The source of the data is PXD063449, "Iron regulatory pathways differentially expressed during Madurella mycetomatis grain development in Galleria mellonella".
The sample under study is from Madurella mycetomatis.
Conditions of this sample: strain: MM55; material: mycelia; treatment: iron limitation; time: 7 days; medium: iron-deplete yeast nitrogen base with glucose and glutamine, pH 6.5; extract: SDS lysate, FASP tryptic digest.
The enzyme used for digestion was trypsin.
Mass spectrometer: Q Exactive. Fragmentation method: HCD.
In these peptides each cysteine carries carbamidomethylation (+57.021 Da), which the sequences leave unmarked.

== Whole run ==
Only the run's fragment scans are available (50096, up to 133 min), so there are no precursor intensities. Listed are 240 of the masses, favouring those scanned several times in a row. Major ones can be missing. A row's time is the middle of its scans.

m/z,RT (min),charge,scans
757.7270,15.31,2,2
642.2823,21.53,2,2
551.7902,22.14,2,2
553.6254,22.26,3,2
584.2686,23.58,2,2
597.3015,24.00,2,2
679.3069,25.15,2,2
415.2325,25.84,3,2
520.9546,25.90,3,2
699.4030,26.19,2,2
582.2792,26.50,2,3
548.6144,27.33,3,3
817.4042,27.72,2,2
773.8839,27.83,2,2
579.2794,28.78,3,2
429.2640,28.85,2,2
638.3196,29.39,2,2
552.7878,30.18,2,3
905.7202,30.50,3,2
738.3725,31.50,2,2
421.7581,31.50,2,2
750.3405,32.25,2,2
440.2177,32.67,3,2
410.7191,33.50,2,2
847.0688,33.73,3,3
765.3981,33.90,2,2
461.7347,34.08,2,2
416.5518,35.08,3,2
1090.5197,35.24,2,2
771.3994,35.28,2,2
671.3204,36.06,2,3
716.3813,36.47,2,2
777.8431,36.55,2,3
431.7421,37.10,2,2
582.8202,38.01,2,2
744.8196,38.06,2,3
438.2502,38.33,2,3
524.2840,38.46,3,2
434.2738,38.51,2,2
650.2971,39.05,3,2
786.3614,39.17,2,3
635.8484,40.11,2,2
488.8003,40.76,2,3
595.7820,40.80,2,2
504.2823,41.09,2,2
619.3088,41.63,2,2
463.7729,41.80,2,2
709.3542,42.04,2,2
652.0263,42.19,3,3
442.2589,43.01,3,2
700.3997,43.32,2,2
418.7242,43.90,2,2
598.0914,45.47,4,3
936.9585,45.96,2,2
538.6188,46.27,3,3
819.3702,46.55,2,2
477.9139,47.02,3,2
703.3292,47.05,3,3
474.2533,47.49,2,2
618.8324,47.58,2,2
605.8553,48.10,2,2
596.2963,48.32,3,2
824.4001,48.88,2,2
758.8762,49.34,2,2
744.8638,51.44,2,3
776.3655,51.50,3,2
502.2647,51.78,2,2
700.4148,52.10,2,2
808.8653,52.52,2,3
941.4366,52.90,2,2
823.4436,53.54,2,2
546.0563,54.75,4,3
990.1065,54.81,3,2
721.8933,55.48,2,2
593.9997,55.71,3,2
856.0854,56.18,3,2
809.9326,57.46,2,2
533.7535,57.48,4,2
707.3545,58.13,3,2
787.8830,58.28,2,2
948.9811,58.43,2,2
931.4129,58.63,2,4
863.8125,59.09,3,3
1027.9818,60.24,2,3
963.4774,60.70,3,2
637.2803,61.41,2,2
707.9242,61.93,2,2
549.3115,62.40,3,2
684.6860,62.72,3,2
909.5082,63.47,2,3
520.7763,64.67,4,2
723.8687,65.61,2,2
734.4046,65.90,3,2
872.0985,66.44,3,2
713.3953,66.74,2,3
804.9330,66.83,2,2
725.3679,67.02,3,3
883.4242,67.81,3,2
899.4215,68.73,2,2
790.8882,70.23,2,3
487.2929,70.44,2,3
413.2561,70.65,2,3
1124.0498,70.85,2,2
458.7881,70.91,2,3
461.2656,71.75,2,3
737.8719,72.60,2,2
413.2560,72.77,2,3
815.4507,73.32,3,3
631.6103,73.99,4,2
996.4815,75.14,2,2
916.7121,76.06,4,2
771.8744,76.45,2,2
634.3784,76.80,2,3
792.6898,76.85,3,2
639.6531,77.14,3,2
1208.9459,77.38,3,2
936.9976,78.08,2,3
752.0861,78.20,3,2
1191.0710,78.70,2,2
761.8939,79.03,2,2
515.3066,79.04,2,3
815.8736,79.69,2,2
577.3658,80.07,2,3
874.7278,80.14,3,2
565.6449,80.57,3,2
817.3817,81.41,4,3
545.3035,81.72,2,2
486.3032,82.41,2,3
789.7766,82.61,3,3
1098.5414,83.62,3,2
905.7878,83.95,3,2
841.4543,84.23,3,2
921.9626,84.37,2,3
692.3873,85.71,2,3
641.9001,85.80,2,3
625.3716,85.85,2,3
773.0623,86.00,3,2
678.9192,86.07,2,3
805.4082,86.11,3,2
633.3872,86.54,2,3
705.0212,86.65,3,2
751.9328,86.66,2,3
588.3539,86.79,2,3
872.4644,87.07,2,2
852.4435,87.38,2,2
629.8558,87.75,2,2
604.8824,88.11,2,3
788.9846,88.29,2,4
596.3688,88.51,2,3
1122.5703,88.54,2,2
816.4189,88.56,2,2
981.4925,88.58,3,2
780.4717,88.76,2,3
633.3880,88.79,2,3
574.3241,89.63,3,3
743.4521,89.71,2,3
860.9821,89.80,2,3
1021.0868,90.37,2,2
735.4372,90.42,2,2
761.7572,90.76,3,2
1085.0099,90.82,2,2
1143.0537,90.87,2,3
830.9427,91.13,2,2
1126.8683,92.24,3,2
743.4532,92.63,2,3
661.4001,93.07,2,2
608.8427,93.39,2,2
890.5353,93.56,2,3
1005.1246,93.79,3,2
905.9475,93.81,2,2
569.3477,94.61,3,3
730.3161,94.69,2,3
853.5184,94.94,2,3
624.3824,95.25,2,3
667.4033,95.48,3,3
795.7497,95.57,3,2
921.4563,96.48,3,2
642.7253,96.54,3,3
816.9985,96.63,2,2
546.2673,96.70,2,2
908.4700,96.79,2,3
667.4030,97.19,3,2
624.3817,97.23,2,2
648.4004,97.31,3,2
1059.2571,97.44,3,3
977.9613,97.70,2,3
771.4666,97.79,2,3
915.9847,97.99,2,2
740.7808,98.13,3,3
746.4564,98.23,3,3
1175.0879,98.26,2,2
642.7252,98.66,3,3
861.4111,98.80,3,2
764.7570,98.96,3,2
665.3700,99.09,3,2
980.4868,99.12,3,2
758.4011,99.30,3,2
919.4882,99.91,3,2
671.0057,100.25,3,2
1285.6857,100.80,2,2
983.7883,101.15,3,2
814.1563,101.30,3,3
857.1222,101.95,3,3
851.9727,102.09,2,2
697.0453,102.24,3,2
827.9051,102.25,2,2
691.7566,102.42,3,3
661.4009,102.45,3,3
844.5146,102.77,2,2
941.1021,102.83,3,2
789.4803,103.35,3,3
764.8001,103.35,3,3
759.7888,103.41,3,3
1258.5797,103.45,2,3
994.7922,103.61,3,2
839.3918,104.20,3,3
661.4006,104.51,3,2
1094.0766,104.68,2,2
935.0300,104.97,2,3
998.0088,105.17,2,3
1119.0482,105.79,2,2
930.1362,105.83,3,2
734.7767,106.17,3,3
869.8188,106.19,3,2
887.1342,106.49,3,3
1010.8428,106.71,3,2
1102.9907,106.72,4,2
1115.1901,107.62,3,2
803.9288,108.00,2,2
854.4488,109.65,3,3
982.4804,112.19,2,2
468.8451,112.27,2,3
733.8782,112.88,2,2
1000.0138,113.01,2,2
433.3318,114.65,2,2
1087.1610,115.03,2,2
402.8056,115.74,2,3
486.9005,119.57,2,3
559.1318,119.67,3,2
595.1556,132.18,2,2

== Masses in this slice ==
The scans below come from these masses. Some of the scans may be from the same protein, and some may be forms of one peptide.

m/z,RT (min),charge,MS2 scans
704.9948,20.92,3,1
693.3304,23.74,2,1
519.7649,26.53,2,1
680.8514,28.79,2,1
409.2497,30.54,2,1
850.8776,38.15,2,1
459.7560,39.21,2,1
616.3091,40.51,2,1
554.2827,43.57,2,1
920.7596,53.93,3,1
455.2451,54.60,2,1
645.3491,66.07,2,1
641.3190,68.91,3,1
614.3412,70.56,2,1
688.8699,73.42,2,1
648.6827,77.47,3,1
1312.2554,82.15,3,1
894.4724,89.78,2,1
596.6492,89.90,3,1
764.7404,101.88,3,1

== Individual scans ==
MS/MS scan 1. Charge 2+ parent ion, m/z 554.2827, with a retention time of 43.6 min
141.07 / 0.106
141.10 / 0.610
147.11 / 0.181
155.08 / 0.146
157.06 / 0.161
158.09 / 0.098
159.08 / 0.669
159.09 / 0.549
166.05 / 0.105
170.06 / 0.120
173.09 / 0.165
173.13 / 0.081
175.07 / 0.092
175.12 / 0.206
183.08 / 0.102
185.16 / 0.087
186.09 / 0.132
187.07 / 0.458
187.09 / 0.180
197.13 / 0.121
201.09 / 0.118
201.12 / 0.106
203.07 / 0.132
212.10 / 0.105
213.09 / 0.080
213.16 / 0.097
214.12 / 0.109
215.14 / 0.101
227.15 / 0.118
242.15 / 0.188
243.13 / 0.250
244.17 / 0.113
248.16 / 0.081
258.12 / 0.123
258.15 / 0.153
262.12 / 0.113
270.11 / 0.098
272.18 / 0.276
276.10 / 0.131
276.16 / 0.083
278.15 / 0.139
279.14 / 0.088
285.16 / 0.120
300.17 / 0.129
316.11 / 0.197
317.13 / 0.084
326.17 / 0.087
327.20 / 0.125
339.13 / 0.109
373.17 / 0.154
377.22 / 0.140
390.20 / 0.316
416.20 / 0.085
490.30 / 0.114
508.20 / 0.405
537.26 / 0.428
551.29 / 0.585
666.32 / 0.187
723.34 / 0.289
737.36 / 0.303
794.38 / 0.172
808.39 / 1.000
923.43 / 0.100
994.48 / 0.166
First choice: IWAADTFAGR (secure)
Source protein: Trehalase (MMYC01_201791, A0A175WFJ6)
Peak annotations:
mz,ion
808.39,y8
551.29,y5
159.09,immonium W
737.36,y7
272.18,a2
175.12,y1
666.32,y6
994.48,y9
300.17,b2
158.09,y1-NH3

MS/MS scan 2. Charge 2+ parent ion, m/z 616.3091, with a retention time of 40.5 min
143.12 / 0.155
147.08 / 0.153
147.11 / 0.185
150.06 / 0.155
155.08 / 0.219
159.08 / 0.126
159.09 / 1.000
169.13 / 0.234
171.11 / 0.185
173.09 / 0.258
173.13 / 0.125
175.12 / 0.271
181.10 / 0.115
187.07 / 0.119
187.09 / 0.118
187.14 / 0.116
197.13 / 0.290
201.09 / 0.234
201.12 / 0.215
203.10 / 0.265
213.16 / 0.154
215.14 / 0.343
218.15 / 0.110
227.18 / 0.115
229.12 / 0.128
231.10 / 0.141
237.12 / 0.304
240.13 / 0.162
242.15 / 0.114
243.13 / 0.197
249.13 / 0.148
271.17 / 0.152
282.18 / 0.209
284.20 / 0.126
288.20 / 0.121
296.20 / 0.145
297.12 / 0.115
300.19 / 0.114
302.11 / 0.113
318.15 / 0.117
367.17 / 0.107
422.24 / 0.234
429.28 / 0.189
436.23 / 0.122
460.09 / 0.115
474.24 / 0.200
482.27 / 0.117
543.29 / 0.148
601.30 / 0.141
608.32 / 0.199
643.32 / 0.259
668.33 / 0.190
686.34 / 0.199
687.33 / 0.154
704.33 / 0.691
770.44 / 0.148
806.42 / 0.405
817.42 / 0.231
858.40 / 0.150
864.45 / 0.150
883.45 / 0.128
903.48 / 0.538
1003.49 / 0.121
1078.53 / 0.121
First choice: AEQPPTWFGAK (secure)
Source protein: MAP kinase kinase kinase (MMYC01_206116, A0A175W088)
Peak annotations:
mz,ion
159.09,immonium W
903.48,y8
806.42,y7
173.09,a2
422.24,y4
201.09,b2
201.12,y2-NH3
608.32,y5
147.11,y1
218.15,y2

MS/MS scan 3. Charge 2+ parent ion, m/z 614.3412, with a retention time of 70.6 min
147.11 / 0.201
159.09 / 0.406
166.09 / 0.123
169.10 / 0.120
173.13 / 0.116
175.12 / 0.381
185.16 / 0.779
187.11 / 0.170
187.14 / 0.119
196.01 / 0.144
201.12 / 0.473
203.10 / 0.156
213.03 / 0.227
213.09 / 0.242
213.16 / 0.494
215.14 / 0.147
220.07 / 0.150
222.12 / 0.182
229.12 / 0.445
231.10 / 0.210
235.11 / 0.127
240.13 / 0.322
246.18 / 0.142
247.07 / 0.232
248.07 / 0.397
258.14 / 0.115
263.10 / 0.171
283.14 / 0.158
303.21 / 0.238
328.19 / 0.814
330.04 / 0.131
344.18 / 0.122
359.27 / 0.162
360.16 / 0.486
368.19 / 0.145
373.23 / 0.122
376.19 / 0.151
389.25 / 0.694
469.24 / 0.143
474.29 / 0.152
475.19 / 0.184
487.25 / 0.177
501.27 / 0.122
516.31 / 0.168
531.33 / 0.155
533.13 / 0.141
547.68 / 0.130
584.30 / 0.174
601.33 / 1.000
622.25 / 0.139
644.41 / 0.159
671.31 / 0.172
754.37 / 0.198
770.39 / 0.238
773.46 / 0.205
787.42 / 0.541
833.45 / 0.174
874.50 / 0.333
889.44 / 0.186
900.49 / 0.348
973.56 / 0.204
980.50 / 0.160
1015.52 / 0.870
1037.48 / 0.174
First choice: VIDIWPDLTR (secure)
Source protein: Trehalase (MMYC01_201791, A0A175WFJ6)
Peak annotations:
mz,ion
601.33,y5
1015.52,y8
328.19,b3
185.16,a2
389.25,y3
787.42,y6
213.16,b2
201.12,ID-CO internal
229.12,ID internal
159.09,immonium W
175.12,y1
900.49,y7
213.09,PD internal
770.39,y6-NH3
487.25,y4-NH3
584.30,y5-NH3
215.14,LT internal
187.14,LT-CO internal

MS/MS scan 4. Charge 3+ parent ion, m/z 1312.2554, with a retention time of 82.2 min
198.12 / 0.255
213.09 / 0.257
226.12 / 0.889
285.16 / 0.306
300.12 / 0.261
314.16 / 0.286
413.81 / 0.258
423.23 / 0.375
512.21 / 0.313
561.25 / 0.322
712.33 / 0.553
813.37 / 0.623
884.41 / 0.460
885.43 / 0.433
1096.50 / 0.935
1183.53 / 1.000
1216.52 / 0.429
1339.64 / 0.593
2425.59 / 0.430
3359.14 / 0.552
First choice: YLDSTFCTWYATGGSTSETPQLQGVSPDATGTMFEK picked at isotope +1 (uncertain)
Source protein: Trehalase (MMYC01_201791, A0A175WFJ6), if the peptide is right
Peak annotations:
mz,ion
1183.53,y11
1096.50,y10
226.12,PQ internal
813.37,y7
1339.64,y13
712.33,y6
884.41,y8
423.23,y3
300.12,SPD internal
213.09,PD internal
198.12,PQ-CO internal

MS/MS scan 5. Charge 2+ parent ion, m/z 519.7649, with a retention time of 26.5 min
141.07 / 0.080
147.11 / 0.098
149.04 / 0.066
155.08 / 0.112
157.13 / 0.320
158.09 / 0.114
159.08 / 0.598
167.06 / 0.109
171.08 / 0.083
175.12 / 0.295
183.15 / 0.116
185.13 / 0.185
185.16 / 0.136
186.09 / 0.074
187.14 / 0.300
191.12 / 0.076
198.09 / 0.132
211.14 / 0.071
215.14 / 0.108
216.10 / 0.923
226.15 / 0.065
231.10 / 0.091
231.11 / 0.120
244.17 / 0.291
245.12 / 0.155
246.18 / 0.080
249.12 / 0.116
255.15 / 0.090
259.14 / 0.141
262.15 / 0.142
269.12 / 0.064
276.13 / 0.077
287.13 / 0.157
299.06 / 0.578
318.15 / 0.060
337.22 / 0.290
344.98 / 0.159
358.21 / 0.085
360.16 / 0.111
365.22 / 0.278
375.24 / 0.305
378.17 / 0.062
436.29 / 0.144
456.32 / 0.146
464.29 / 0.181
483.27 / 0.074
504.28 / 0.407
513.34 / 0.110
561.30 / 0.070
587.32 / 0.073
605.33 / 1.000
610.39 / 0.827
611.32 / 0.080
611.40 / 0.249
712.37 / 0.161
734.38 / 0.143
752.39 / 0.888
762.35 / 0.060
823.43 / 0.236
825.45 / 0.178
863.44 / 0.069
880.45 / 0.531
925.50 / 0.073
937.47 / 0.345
First choice: TGGAFTEISR (secure)
Source protein: Trehalase (MMYC01_201791, A0A175WFJ6)
Peak annotations:
mz,ion
605.33,y5
216.10,b3
752.39,y6
159.08,b2
880.45,y8
504.28,y4
937.47,y9
375.24,y3
175.12,y1
823.43,y7
287.13,b4
245.12,y2-NH3
734.38,y6-H2O
262.15,y2
259.14,a4
198.09,b3-H2O
231.11,FT-H2O internal
249.12,FT internal
158.09,y1-NH3
360.16,FTE-H2O internal
231.10,TE internal
358.21,y3-NH3
141.07,b2-H2O
276.13,GAF internal
186.09,GGA internal
587.32,y5-H2O
269.12,b4-H2O
378.17,FTE internal

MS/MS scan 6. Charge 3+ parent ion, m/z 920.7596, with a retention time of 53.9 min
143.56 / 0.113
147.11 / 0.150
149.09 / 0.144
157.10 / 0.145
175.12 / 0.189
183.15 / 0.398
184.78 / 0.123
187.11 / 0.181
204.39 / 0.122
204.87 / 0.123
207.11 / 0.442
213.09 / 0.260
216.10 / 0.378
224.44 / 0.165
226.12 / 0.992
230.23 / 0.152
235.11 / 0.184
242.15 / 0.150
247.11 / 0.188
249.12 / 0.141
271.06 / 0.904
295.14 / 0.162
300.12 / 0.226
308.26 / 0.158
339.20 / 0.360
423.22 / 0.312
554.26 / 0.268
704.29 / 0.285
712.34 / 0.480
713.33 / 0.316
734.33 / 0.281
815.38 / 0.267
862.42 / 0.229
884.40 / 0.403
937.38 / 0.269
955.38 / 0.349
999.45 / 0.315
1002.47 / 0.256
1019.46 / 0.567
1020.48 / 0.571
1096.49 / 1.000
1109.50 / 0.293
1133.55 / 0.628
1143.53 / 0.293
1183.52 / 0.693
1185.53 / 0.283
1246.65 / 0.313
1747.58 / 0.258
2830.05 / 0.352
First choice: YATGGSTSETPQLQGVSPDATGTMFEK (probable)
Source protein: Trehalase (MMYC01_201791, A0A175WFJ6)
Peak annotations:
mz,ion
1096.49,y10
1183.52,y11
712.34,y6
207.11,a2
884.40,y8
216.10,TGG internal
339.20,PQL internal
955.38,b10
999.45,y9
423.22,y3
937.38,b10-H2O
554.26,y4
235.11,b2
147.11,y1

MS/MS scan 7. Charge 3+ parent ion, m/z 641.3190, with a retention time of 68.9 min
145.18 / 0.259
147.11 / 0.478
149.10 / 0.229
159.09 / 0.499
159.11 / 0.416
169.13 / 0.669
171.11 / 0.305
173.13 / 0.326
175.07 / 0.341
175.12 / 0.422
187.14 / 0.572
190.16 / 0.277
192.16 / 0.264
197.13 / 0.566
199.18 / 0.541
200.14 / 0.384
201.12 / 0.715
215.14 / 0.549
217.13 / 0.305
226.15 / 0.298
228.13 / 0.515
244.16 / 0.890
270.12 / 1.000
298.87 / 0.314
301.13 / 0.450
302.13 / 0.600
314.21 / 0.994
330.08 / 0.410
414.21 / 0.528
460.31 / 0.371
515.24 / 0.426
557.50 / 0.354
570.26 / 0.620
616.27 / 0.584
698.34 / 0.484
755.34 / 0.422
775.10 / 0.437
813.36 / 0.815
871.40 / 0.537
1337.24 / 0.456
First choice: not identified

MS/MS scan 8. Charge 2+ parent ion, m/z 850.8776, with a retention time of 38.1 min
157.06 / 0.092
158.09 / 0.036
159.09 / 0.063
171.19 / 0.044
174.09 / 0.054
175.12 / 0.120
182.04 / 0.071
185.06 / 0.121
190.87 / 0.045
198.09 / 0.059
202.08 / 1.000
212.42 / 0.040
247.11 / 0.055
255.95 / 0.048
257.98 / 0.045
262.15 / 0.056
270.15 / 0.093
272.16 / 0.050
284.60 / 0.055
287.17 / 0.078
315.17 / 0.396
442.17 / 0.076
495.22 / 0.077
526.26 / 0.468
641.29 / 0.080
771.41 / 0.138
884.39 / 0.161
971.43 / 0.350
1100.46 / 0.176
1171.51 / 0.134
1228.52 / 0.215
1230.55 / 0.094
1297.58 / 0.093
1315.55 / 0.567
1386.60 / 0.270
First choice: SNLASGAESGWDYTSR (secure)
Source protein: Trehalase (MMYC01_201791, A0A175WFJ6)
Peak annotations:
mz,ion
202.08,b2
1315.55,y12
526.26,y4
315.17,b3
971.43,y8
1386.60,y13
1228.52,y11
1100.46,y9
884.39,y7
1171.51,y10
185.06,b2-NH3
175.12,y1
641.29,y5
287.17,a3
159.09,immonium W
262.15,y2
174.09,a2
158.09,y1-NH3

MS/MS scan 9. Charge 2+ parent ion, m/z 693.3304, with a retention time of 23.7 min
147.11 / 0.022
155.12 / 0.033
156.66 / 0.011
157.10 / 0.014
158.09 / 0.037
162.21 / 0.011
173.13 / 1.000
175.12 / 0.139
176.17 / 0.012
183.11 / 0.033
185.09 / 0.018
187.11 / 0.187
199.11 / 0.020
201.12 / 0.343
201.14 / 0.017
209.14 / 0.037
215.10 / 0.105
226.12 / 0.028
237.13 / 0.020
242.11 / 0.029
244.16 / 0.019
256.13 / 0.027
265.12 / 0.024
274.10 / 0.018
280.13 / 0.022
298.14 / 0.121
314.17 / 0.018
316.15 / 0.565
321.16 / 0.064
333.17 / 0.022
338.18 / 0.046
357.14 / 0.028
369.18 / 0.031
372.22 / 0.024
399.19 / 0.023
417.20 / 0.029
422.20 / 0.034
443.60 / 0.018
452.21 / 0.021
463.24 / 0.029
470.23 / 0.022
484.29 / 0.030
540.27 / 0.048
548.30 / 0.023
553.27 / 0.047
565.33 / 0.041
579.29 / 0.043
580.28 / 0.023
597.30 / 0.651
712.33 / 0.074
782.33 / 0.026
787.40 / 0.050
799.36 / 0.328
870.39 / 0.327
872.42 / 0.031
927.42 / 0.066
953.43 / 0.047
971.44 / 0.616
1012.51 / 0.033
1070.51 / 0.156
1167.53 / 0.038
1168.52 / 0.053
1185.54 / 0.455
First choice: TVDVTASDGTTYR (secure)
Source protein: Trehalase (MMYC01_201791, A0A175WFJ6)
Peak annotations:
mz,ion
173.13,a2
597.30,y5
971.44,y9
316.15,b3
1185.54,y11
201.12,b2
799.36,y7
870.39,y8
187.11,VD-CO internal
1070.51,y10
175.12,y1
298.14,b3-H2O
215.10,VD internal
712.33,y6
321.16,y2-NH3
1168.52,y11-NH3
540.27,y4
953.43,y9-H2O
338.18,y2
579.29,y5-H2O
1167.53,y11-H2O
158.09,y1-NH3
422.20,y3-NH3
183.11,b2-H2O
782.33,y7-NH3
265.12,TY internal
314.17,VDV internal
274.10,ASD internal

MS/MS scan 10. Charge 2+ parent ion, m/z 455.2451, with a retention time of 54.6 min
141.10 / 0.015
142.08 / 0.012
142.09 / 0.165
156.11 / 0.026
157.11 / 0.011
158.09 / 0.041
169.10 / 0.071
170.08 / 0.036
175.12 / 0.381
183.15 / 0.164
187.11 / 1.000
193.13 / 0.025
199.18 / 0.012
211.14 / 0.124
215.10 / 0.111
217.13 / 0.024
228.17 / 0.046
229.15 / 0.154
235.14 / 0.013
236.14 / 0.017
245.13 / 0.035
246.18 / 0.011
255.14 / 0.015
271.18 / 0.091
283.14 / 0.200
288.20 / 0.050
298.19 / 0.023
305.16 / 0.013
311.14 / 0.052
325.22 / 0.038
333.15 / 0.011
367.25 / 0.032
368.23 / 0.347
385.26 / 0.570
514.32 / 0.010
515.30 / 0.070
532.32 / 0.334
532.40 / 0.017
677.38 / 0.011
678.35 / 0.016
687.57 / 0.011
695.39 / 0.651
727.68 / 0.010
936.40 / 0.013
First choice: DVYFPLR (secure)
Source protein: Trehalase (MMYC01_201791, A0A175WFJ6)
Peak annotations:
mz,ion
187.11,a2
695.39,y5
385.26,y3
175.12,y1
368.23,y3-NH3
532.32,y4
283.14,YF-CO internal
183.15,PL-CO internal
211.14,PL internal
215.10,b2
271.18,y2-NH3
515.30,y4-NH3
311.14,YF internal
288.20,y2
158.09,y1-NH3
245.13,FP internal
367.25,y3-H2O
217.13,FP-CO internal
157.11,y1-H2O

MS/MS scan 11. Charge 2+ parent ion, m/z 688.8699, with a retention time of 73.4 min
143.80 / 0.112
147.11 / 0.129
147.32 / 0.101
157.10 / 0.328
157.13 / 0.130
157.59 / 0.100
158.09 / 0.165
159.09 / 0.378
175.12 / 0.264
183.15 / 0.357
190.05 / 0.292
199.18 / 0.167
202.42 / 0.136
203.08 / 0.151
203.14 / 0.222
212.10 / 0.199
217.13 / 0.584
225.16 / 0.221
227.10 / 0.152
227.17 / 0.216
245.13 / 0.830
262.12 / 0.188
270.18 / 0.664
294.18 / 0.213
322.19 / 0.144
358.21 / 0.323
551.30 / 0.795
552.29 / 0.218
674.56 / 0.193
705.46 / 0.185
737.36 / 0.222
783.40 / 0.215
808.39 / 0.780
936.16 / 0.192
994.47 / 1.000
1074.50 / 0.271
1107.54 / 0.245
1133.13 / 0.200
Compared with scan 1, the neutral mass is about 269.17 Da heavier. The peaks in common include scan 1's y1, y5, y7, y8 and y9.
First choice: GVLIWAADTFAGR (secure)
Source protein: Trehalase (MMYC01_201791, A0A175WFJ6)
Peak annotations:
mz,ion
994.47,y9
551.30,y5
808.39,y8
270.18,b3
159.09,immonium W
157.10,b2
175.12,y1
1107.54,y10
737.36,y7
227.17,LI internal
199.18,LI-CO internal
158.09,y1-NH3

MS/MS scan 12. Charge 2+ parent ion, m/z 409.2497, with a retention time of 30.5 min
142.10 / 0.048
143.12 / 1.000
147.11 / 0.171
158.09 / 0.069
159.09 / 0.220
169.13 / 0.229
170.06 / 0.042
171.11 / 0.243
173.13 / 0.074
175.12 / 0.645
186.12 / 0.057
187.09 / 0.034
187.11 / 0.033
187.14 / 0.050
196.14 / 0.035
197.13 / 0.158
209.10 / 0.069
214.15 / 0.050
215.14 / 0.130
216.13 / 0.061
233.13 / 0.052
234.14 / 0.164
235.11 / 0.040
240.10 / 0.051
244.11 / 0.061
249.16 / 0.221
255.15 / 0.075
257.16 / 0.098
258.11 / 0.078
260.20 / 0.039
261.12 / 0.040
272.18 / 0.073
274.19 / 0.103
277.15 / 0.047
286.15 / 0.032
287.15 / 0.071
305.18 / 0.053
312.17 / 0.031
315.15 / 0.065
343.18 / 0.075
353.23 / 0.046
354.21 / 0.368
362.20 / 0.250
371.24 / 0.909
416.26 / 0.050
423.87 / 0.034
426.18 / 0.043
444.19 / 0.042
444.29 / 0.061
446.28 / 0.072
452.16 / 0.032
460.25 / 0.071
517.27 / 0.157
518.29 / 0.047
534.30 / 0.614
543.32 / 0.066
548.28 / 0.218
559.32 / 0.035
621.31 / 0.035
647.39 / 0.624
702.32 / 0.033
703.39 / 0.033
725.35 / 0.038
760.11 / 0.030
First choice: GIIYPVR (secure)
Source protein: Trehalase (MMYC01_201791, A0A175WFJ6)
Peak annotations:
mz,ion
143.12,a2
371.24,y3
175.12,y1
647.39,y5
534.30,y4
354.21,y3-NH3
171.11,b2
169.13,PV-CO internal
249.16,IY-CO internal
197.13,PV internal
517.27,y4-NH3
274.19,y2
257.16,y2-NH3
158.09,y1-NH3
233.13,YP-CO internal
277.15,IY internal
353.23,y3-H2O
261.12,YP internal

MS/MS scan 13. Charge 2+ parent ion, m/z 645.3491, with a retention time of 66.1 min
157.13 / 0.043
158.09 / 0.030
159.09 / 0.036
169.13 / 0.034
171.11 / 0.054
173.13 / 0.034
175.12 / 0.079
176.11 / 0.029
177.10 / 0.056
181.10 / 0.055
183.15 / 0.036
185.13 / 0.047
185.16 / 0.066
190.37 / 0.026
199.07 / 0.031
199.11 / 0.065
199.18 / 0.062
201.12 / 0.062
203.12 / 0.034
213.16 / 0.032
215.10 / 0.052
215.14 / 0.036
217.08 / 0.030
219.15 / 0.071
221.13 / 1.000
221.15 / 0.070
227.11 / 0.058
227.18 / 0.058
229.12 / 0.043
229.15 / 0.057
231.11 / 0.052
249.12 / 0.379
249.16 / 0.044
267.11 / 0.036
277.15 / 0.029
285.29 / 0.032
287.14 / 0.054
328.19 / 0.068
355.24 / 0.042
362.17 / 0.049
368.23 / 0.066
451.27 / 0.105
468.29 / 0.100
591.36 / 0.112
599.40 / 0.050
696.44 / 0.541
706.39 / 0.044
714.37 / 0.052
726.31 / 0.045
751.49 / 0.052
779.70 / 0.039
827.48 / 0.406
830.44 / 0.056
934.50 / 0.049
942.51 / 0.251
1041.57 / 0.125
First choice: TFVDMPTIRPL (secure)
Source protein: Trehalase (MMYC01_201791, A0A175WFJ6)
Peak annotations:
mz,ion
221.13,a2
696.44,y6
827.48,y7
249.12,b2
942.51,y8
1041.57,y9
468.29,PTIR internal
368.23,y3-NH3
199.11,PT internal
229.15,y2
181.10,PT-H2O internal
171.11,PT-CO internal
231.11,b2-H2O
215.10,VD internal
362.17,FVD internal
215.14,TI internal

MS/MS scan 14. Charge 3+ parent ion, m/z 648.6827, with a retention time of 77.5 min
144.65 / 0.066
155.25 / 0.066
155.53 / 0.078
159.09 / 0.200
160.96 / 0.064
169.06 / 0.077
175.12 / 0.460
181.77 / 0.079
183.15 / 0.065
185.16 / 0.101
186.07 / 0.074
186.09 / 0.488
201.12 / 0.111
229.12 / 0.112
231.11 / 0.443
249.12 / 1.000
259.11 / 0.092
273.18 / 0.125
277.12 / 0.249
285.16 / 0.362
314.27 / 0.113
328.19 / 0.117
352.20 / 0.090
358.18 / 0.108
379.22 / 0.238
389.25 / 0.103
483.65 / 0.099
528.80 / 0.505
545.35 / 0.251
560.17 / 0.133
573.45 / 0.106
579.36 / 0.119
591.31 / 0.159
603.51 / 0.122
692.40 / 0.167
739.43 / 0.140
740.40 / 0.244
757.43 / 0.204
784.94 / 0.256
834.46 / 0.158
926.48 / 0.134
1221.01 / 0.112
First choice: EFVGQVIDIWPDLTRR (probable)
Source protein: Trehalase (MMYC01_201791, A0A175WFJ6)
Peak annotations:
mz,ion
249.12,a2
528.80,y8++
186.09,GQ internal
175.12,y1
285.16,VGQ internal
784.94,y13++
545.35,y4
277.12,b2
740.40,y6-NH3
379.22,y6++
757.43,y6
159.09,immonium W
692.40,y11++
834.46,y14++
739.43,y6-H2O
926.48,y7-NH3
273.18,y4++
328.19,VID internal
229.12,ID internal
201.12,ID-CO internal
358.18,b3-H2O
259.11,b2-H2O

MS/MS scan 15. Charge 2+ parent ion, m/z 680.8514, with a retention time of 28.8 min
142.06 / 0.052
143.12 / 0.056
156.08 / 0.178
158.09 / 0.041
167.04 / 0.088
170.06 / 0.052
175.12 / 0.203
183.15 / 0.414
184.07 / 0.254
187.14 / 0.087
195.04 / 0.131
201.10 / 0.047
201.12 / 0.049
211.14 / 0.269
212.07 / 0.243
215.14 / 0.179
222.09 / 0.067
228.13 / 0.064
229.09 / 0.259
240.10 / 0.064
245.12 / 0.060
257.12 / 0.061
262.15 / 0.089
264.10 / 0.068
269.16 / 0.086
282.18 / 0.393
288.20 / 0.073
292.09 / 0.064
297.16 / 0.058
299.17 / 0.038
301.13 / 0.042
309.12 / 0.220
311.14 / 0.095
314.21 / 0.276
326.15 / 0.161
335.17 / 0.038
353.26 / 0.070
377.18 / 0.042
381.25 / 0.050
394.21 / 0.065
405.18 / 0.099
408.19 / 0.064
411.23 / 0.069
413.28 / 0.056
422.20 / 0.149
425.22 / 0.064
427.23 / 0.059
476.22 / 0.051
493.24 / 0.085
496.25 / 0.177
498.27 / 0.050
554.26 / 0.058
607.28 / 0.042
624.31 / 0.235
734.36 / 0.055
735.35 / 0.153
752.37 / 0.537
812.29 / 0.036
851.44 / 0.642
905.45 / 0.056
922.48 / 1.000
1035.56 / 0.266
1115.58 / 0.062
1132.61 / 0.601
First choice: NNPLAVQQAYSR (secure)
Source protein: Trehalase (MMYC01_201791, A0A175WFJ6)
Peak annotations:
mz,ion
922.48,y8
851.44,y7
1132.61,y10
752.37,y6
183.15,PL-CO internal
282.18,PLA internal
211.14,PL internal
1035.56,y9
229.09,b2
212.07,b2-NH3
624.31,y5
309.12,b3-NH3
175.12,y1
496.25,y4
326.15,b3
735.35,y6-NH3
422.20,b4-NH3
262.15,y2
493.24,b5-NH3
228.13,VQ internal
408.19,y3-NH3
425.22,y3
1115.58,y10-NH3
257.12,QQ internal
245.12,y2-NH3
427.23,AVQQ internal
905.45,y8-NH3
734.36,y6-H2O
381.25,PLAV internal
201.10,a2
607.28,y5-NH3
158.09,y1-NH3
299.17,AVQ internal

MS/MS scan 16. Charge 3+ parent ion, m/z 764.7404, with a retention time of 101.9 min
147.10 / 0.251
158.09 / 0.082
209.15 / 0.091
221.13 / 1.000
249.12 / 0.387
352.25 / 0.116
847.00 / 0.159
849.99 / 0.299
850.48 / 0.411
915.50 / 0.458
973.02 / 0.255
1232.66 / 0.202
First choice: TFVDMPTIRPLEEVIAAFSR (uncertain)
Source protein: Trehalase (MMYC01_201791, A0A175WFJ6), if the peptide is right
Peak annotations:
mz,ion
221.13,a2
915.50,y16++
249.12,b2
849.99,y15++
973.02,y17++
158.09,y1-NH3

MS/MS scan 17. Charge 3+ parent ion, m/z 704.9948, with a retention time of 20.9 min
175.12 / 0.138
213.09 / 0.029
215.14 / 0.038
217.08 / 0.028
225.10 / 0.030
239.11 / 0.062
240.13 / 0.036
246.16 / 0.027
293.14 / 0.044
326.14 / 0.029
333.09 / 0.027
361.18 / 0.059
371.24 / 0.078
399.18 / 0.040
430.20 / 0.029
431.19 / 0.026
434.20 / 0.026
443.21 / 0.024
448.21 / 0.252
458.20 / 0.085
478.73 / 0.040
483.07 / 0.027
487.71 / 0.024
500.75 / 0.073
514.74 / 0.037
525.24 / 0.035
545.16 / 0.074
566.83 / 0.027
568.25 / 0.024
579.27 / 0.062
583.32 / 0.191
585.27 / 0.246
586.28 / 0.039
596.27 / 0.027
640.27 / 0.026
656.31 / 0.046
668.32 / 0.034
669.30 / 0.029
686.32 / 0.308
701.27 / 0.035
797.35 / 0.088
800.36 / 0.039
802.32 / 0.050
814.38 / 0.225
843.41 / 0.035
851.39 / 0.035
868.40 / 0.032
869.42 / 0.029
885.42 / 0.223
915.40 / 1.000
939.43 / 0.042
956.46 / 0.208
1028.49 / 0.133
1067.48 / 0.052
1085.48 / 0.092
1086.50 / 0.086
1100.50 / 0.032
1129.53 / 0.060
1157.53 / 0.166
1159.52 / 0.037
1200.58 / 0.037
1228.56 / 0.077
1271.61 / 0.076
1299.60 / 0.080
First choice: LTRPDCGDIEAAQTHSGER (secure)
Source protein: Trehalase (MMYC01_201791, A0A175WFJ6)
Peak annotations:
mz,ion
915.40,b8
686.32,y6
448.21,y4
585.27,y5
814.38,y7
885.42,y8
956.46,y9
583.32,b5
1157.53,b10
175.12,y1
1028.49,b9
797.35,y7-NH3
458.20,b8++
1299.60,b12
371.24,b3
1228.56,b11
1271.61,a12
545.16,PDCGD internal
239.11,TH internal
579.27,b10++
1129.53,a10
361.18,y3
1067.48,y10-H2O
293.14,y5++
939.43,y9-NH3
399.18,y7-NH3++
478.73,y9++
800.36,b7
215.14,b2
514.74,b9++
668.32,y6-H2O
868.40,y8-NH3
225.10,HS internal
669.30,y6-NH3
213.09,PD internal
333.09,DCG internal
434.20,y8-H2O++
431.19,y4-NH3
568.25,y5-NH3
443.21,y8++

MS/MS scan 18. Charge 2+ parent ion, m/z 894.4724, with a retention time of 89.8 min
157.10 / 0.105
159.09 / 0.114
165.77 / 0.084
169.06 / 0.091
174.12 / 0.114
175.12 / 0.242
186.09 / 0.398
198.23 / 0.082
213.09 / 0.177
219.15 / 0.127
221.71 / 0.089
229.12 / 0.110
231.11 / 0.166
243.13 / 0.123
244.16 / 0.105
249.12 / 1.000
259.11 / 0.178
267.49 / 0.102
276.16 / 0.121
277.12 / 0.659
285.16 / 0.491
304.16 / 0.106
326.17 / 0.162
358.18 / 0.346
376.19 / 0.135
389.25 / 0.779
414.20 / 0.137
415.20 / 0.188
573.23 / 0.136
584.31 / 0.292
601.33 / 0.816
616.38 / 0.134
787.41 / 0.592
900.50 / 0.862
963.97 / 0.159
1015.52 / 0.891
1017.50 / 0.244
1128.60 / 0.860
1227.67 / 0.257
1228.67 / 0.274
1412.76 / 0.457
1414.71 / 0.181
Relative to scan 14, the neutral mass is about 156.10 Da lighter. Recurring here: that scan's b2 and y1. Shifted by that mass: scan 14's y4 to 389.25 (y3 here), y6 to 601.33 (y5 here).
First choice: EFVGQVIDIWPDLTR (secure)
Source protein: Trehalase (MMYC01_201791, A0A175WFJ6)
Peak annotations:
mz,ion
249.12,a2
1015.52,y8
900.50,y7
1128.60,y9
601.33,y5
389.25,y3
277.12,b2
787.41,y6
285.16,VGQ internal
1412.76,y12
186.09,GQ internal
358.18,b3-H2O
584.31,y5-NH3
1228.67,y10 M+1
1227.67,y10
175.12,y1
415.20,b4-H2O
259.11,b2-H2O
213.09,PD internal
326.17,PDL internal
159.09,immonium W
229.12,ID internal
304.16,FVG internal
157.10,VG internal

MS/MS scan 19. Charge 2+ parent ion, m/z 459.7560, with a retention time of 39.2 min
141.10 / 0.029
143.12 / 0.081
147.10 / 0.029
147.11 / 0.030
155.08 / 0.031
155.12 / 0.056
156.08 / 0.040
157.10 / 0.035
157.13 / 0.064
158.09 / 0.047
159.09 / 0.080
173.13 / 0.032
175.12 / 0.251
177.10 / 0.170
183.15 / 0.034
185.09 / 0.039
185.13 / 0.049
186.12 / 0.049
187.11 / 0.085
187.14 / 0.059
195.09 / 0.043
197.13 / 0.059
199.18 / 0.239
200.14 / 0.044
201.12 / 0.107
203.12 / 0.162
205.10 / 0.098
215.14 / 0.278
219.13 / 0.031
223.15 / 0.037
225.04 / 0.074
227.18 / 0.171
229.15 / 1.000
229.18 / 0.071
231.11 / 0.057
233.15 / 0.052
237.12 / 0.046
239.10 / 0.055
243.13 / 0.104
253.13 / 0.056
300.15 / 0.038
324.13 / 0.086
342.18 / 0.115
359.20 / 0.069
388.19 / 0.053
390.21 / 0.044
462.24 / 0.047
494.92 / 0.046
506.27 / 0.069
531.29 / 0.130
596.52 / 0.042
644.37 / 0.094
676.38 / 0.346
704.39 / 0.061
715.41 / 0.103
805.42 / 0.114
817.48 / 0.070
First choice: IEGLFPSR (secure)
Source protein: MAP kinase kinase kinase (MMYC01_206116, A0A175W088)
Peak annotations:
mz,ion
676.38,y6
215.14,a2
175.12,y1
342.18,y3-NH3
805.42,y7
243.13,b2
506.27,y4
359.20,y3
158.09,y1-NH3
300.15,b3

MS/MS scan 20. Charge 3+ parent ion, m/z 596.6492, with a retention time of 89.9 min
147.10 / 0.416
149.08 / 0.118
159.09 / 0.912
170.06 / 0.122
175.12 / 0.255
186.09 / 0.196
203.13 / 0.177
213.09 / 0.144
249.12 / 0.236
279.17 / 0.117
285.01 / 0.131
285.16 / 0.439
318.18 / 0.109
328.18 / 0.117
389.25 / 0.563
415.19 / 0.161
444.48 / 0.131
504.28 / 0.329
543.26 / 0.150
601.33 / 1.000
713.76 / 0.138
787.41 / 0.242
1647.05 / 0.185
The same neutral mass as scan 18, at another charge and at about the same time. Recurring here: that scan's y1, y3, y5 and y6.
First choice: EFVGQVIDIWPDLTR (probable)
Source protein: Trehalase (MMYC01_201791, A0A175WFJ6)
Peak annotations:
mz,ion
601.33,y5
159.09,immonium W
389.25,y3
285.16,VGQ internal
504.28,y4
175.12,y1
787.41,y6
249.12,a2
186.09,GQ internal
415.19,b4-H2O
543.26,b5-H2O
213.09,PD internal
328.18,VID internal

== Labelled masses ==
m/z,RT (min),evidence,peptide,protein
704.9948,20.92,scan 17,LTRPDCGDIEAAQTHSGER,Trehalase (A0A175WFJ6)
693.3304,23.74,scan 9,TVDVTASDGTTYR,Trehalase (A0A175WFJ6)
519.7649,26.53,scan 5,TGGAFTEISR,Trehalase (A0A175WFJ6)
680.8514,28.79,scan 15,NNPLAVQQAYSR,Trehalase (A0A175WFJ6)
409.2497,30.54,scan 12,GIIYPVR,Trehalase (A0A175WFJ6)
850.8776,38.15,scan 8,SNLASGAESGWDYTSR,Trehalase (A0A175WFJ6)
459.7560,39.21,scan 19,IEGLFPSR,MAP kinase kinase kinase (A0A175W088)
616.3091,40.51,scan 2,AEQPPTWFGAK,MAP kinase kinase kinase (A0A175W088)
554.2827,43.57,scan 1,IWAADTFAGR,Trehalase (A0A175WFJ6)
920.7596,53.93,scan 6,YATGGSTSETPQLQGVSPDATGTMFEK,Trehalase (A0A175WFJ6)
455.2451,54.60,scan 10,DVYFPLR,Trehalase (A0A175WFJ6)
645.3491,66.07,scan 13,TFVDMPTIRPL,Trehalase (A0A175WFJ6)
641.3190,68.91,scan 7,not assigned,-
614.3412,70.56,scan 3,VIDIWPDLTR,Trehalase (A0A175WFJ6)
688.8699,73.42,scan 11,GVLIWAADTFAGR,Trehalase (A0A175WFJ6)
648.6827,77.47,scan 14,EFVGQVIDIWPDLTRR,Trehalase (A0A175WFJ6)
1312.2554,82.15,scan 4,YLDSTFCTWYATGGSTSETPQLQGVSPDATGTMFEK picked at isotope +1 (uncertain),"Trehalase (A0A175WFJ6), if the peptide is right"
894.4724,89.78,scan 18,EFVGQVIDIWPDLTR,Trehalase (A0A175WFJ6)
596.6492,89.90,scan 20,EFVGQVIDIWPDLTR,Trehalase (A0A175WFJ6)
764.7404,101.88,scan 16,TFVDMPTIRPLEEVIAAFSR (uncertain),"Trehalase (A0A175WFJ6), if the peptide is right"

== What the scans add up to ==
- Scans 1, 3, 5, 6, 8, 9, 10, 11, 12, 13, 14, 15, 17, 18 and 20: 14 peptides of Trehalase (MMYC01_201791, A0A175WFJ6). These scans cover residues 56-66, 126-141, 187-196, 265-277, 310-316, 329-344, 355-361, 478-489, 566-592 and 618-649 of its 682 residues. Scans 4 and 16 may belong here too.
- Scans 2 and 19: 2 peptides of MAP kinase kinase kinase (MMYC01_206116, A0A175W088). These scans cover residues 344-351 and 757-767 of its 1365 residues.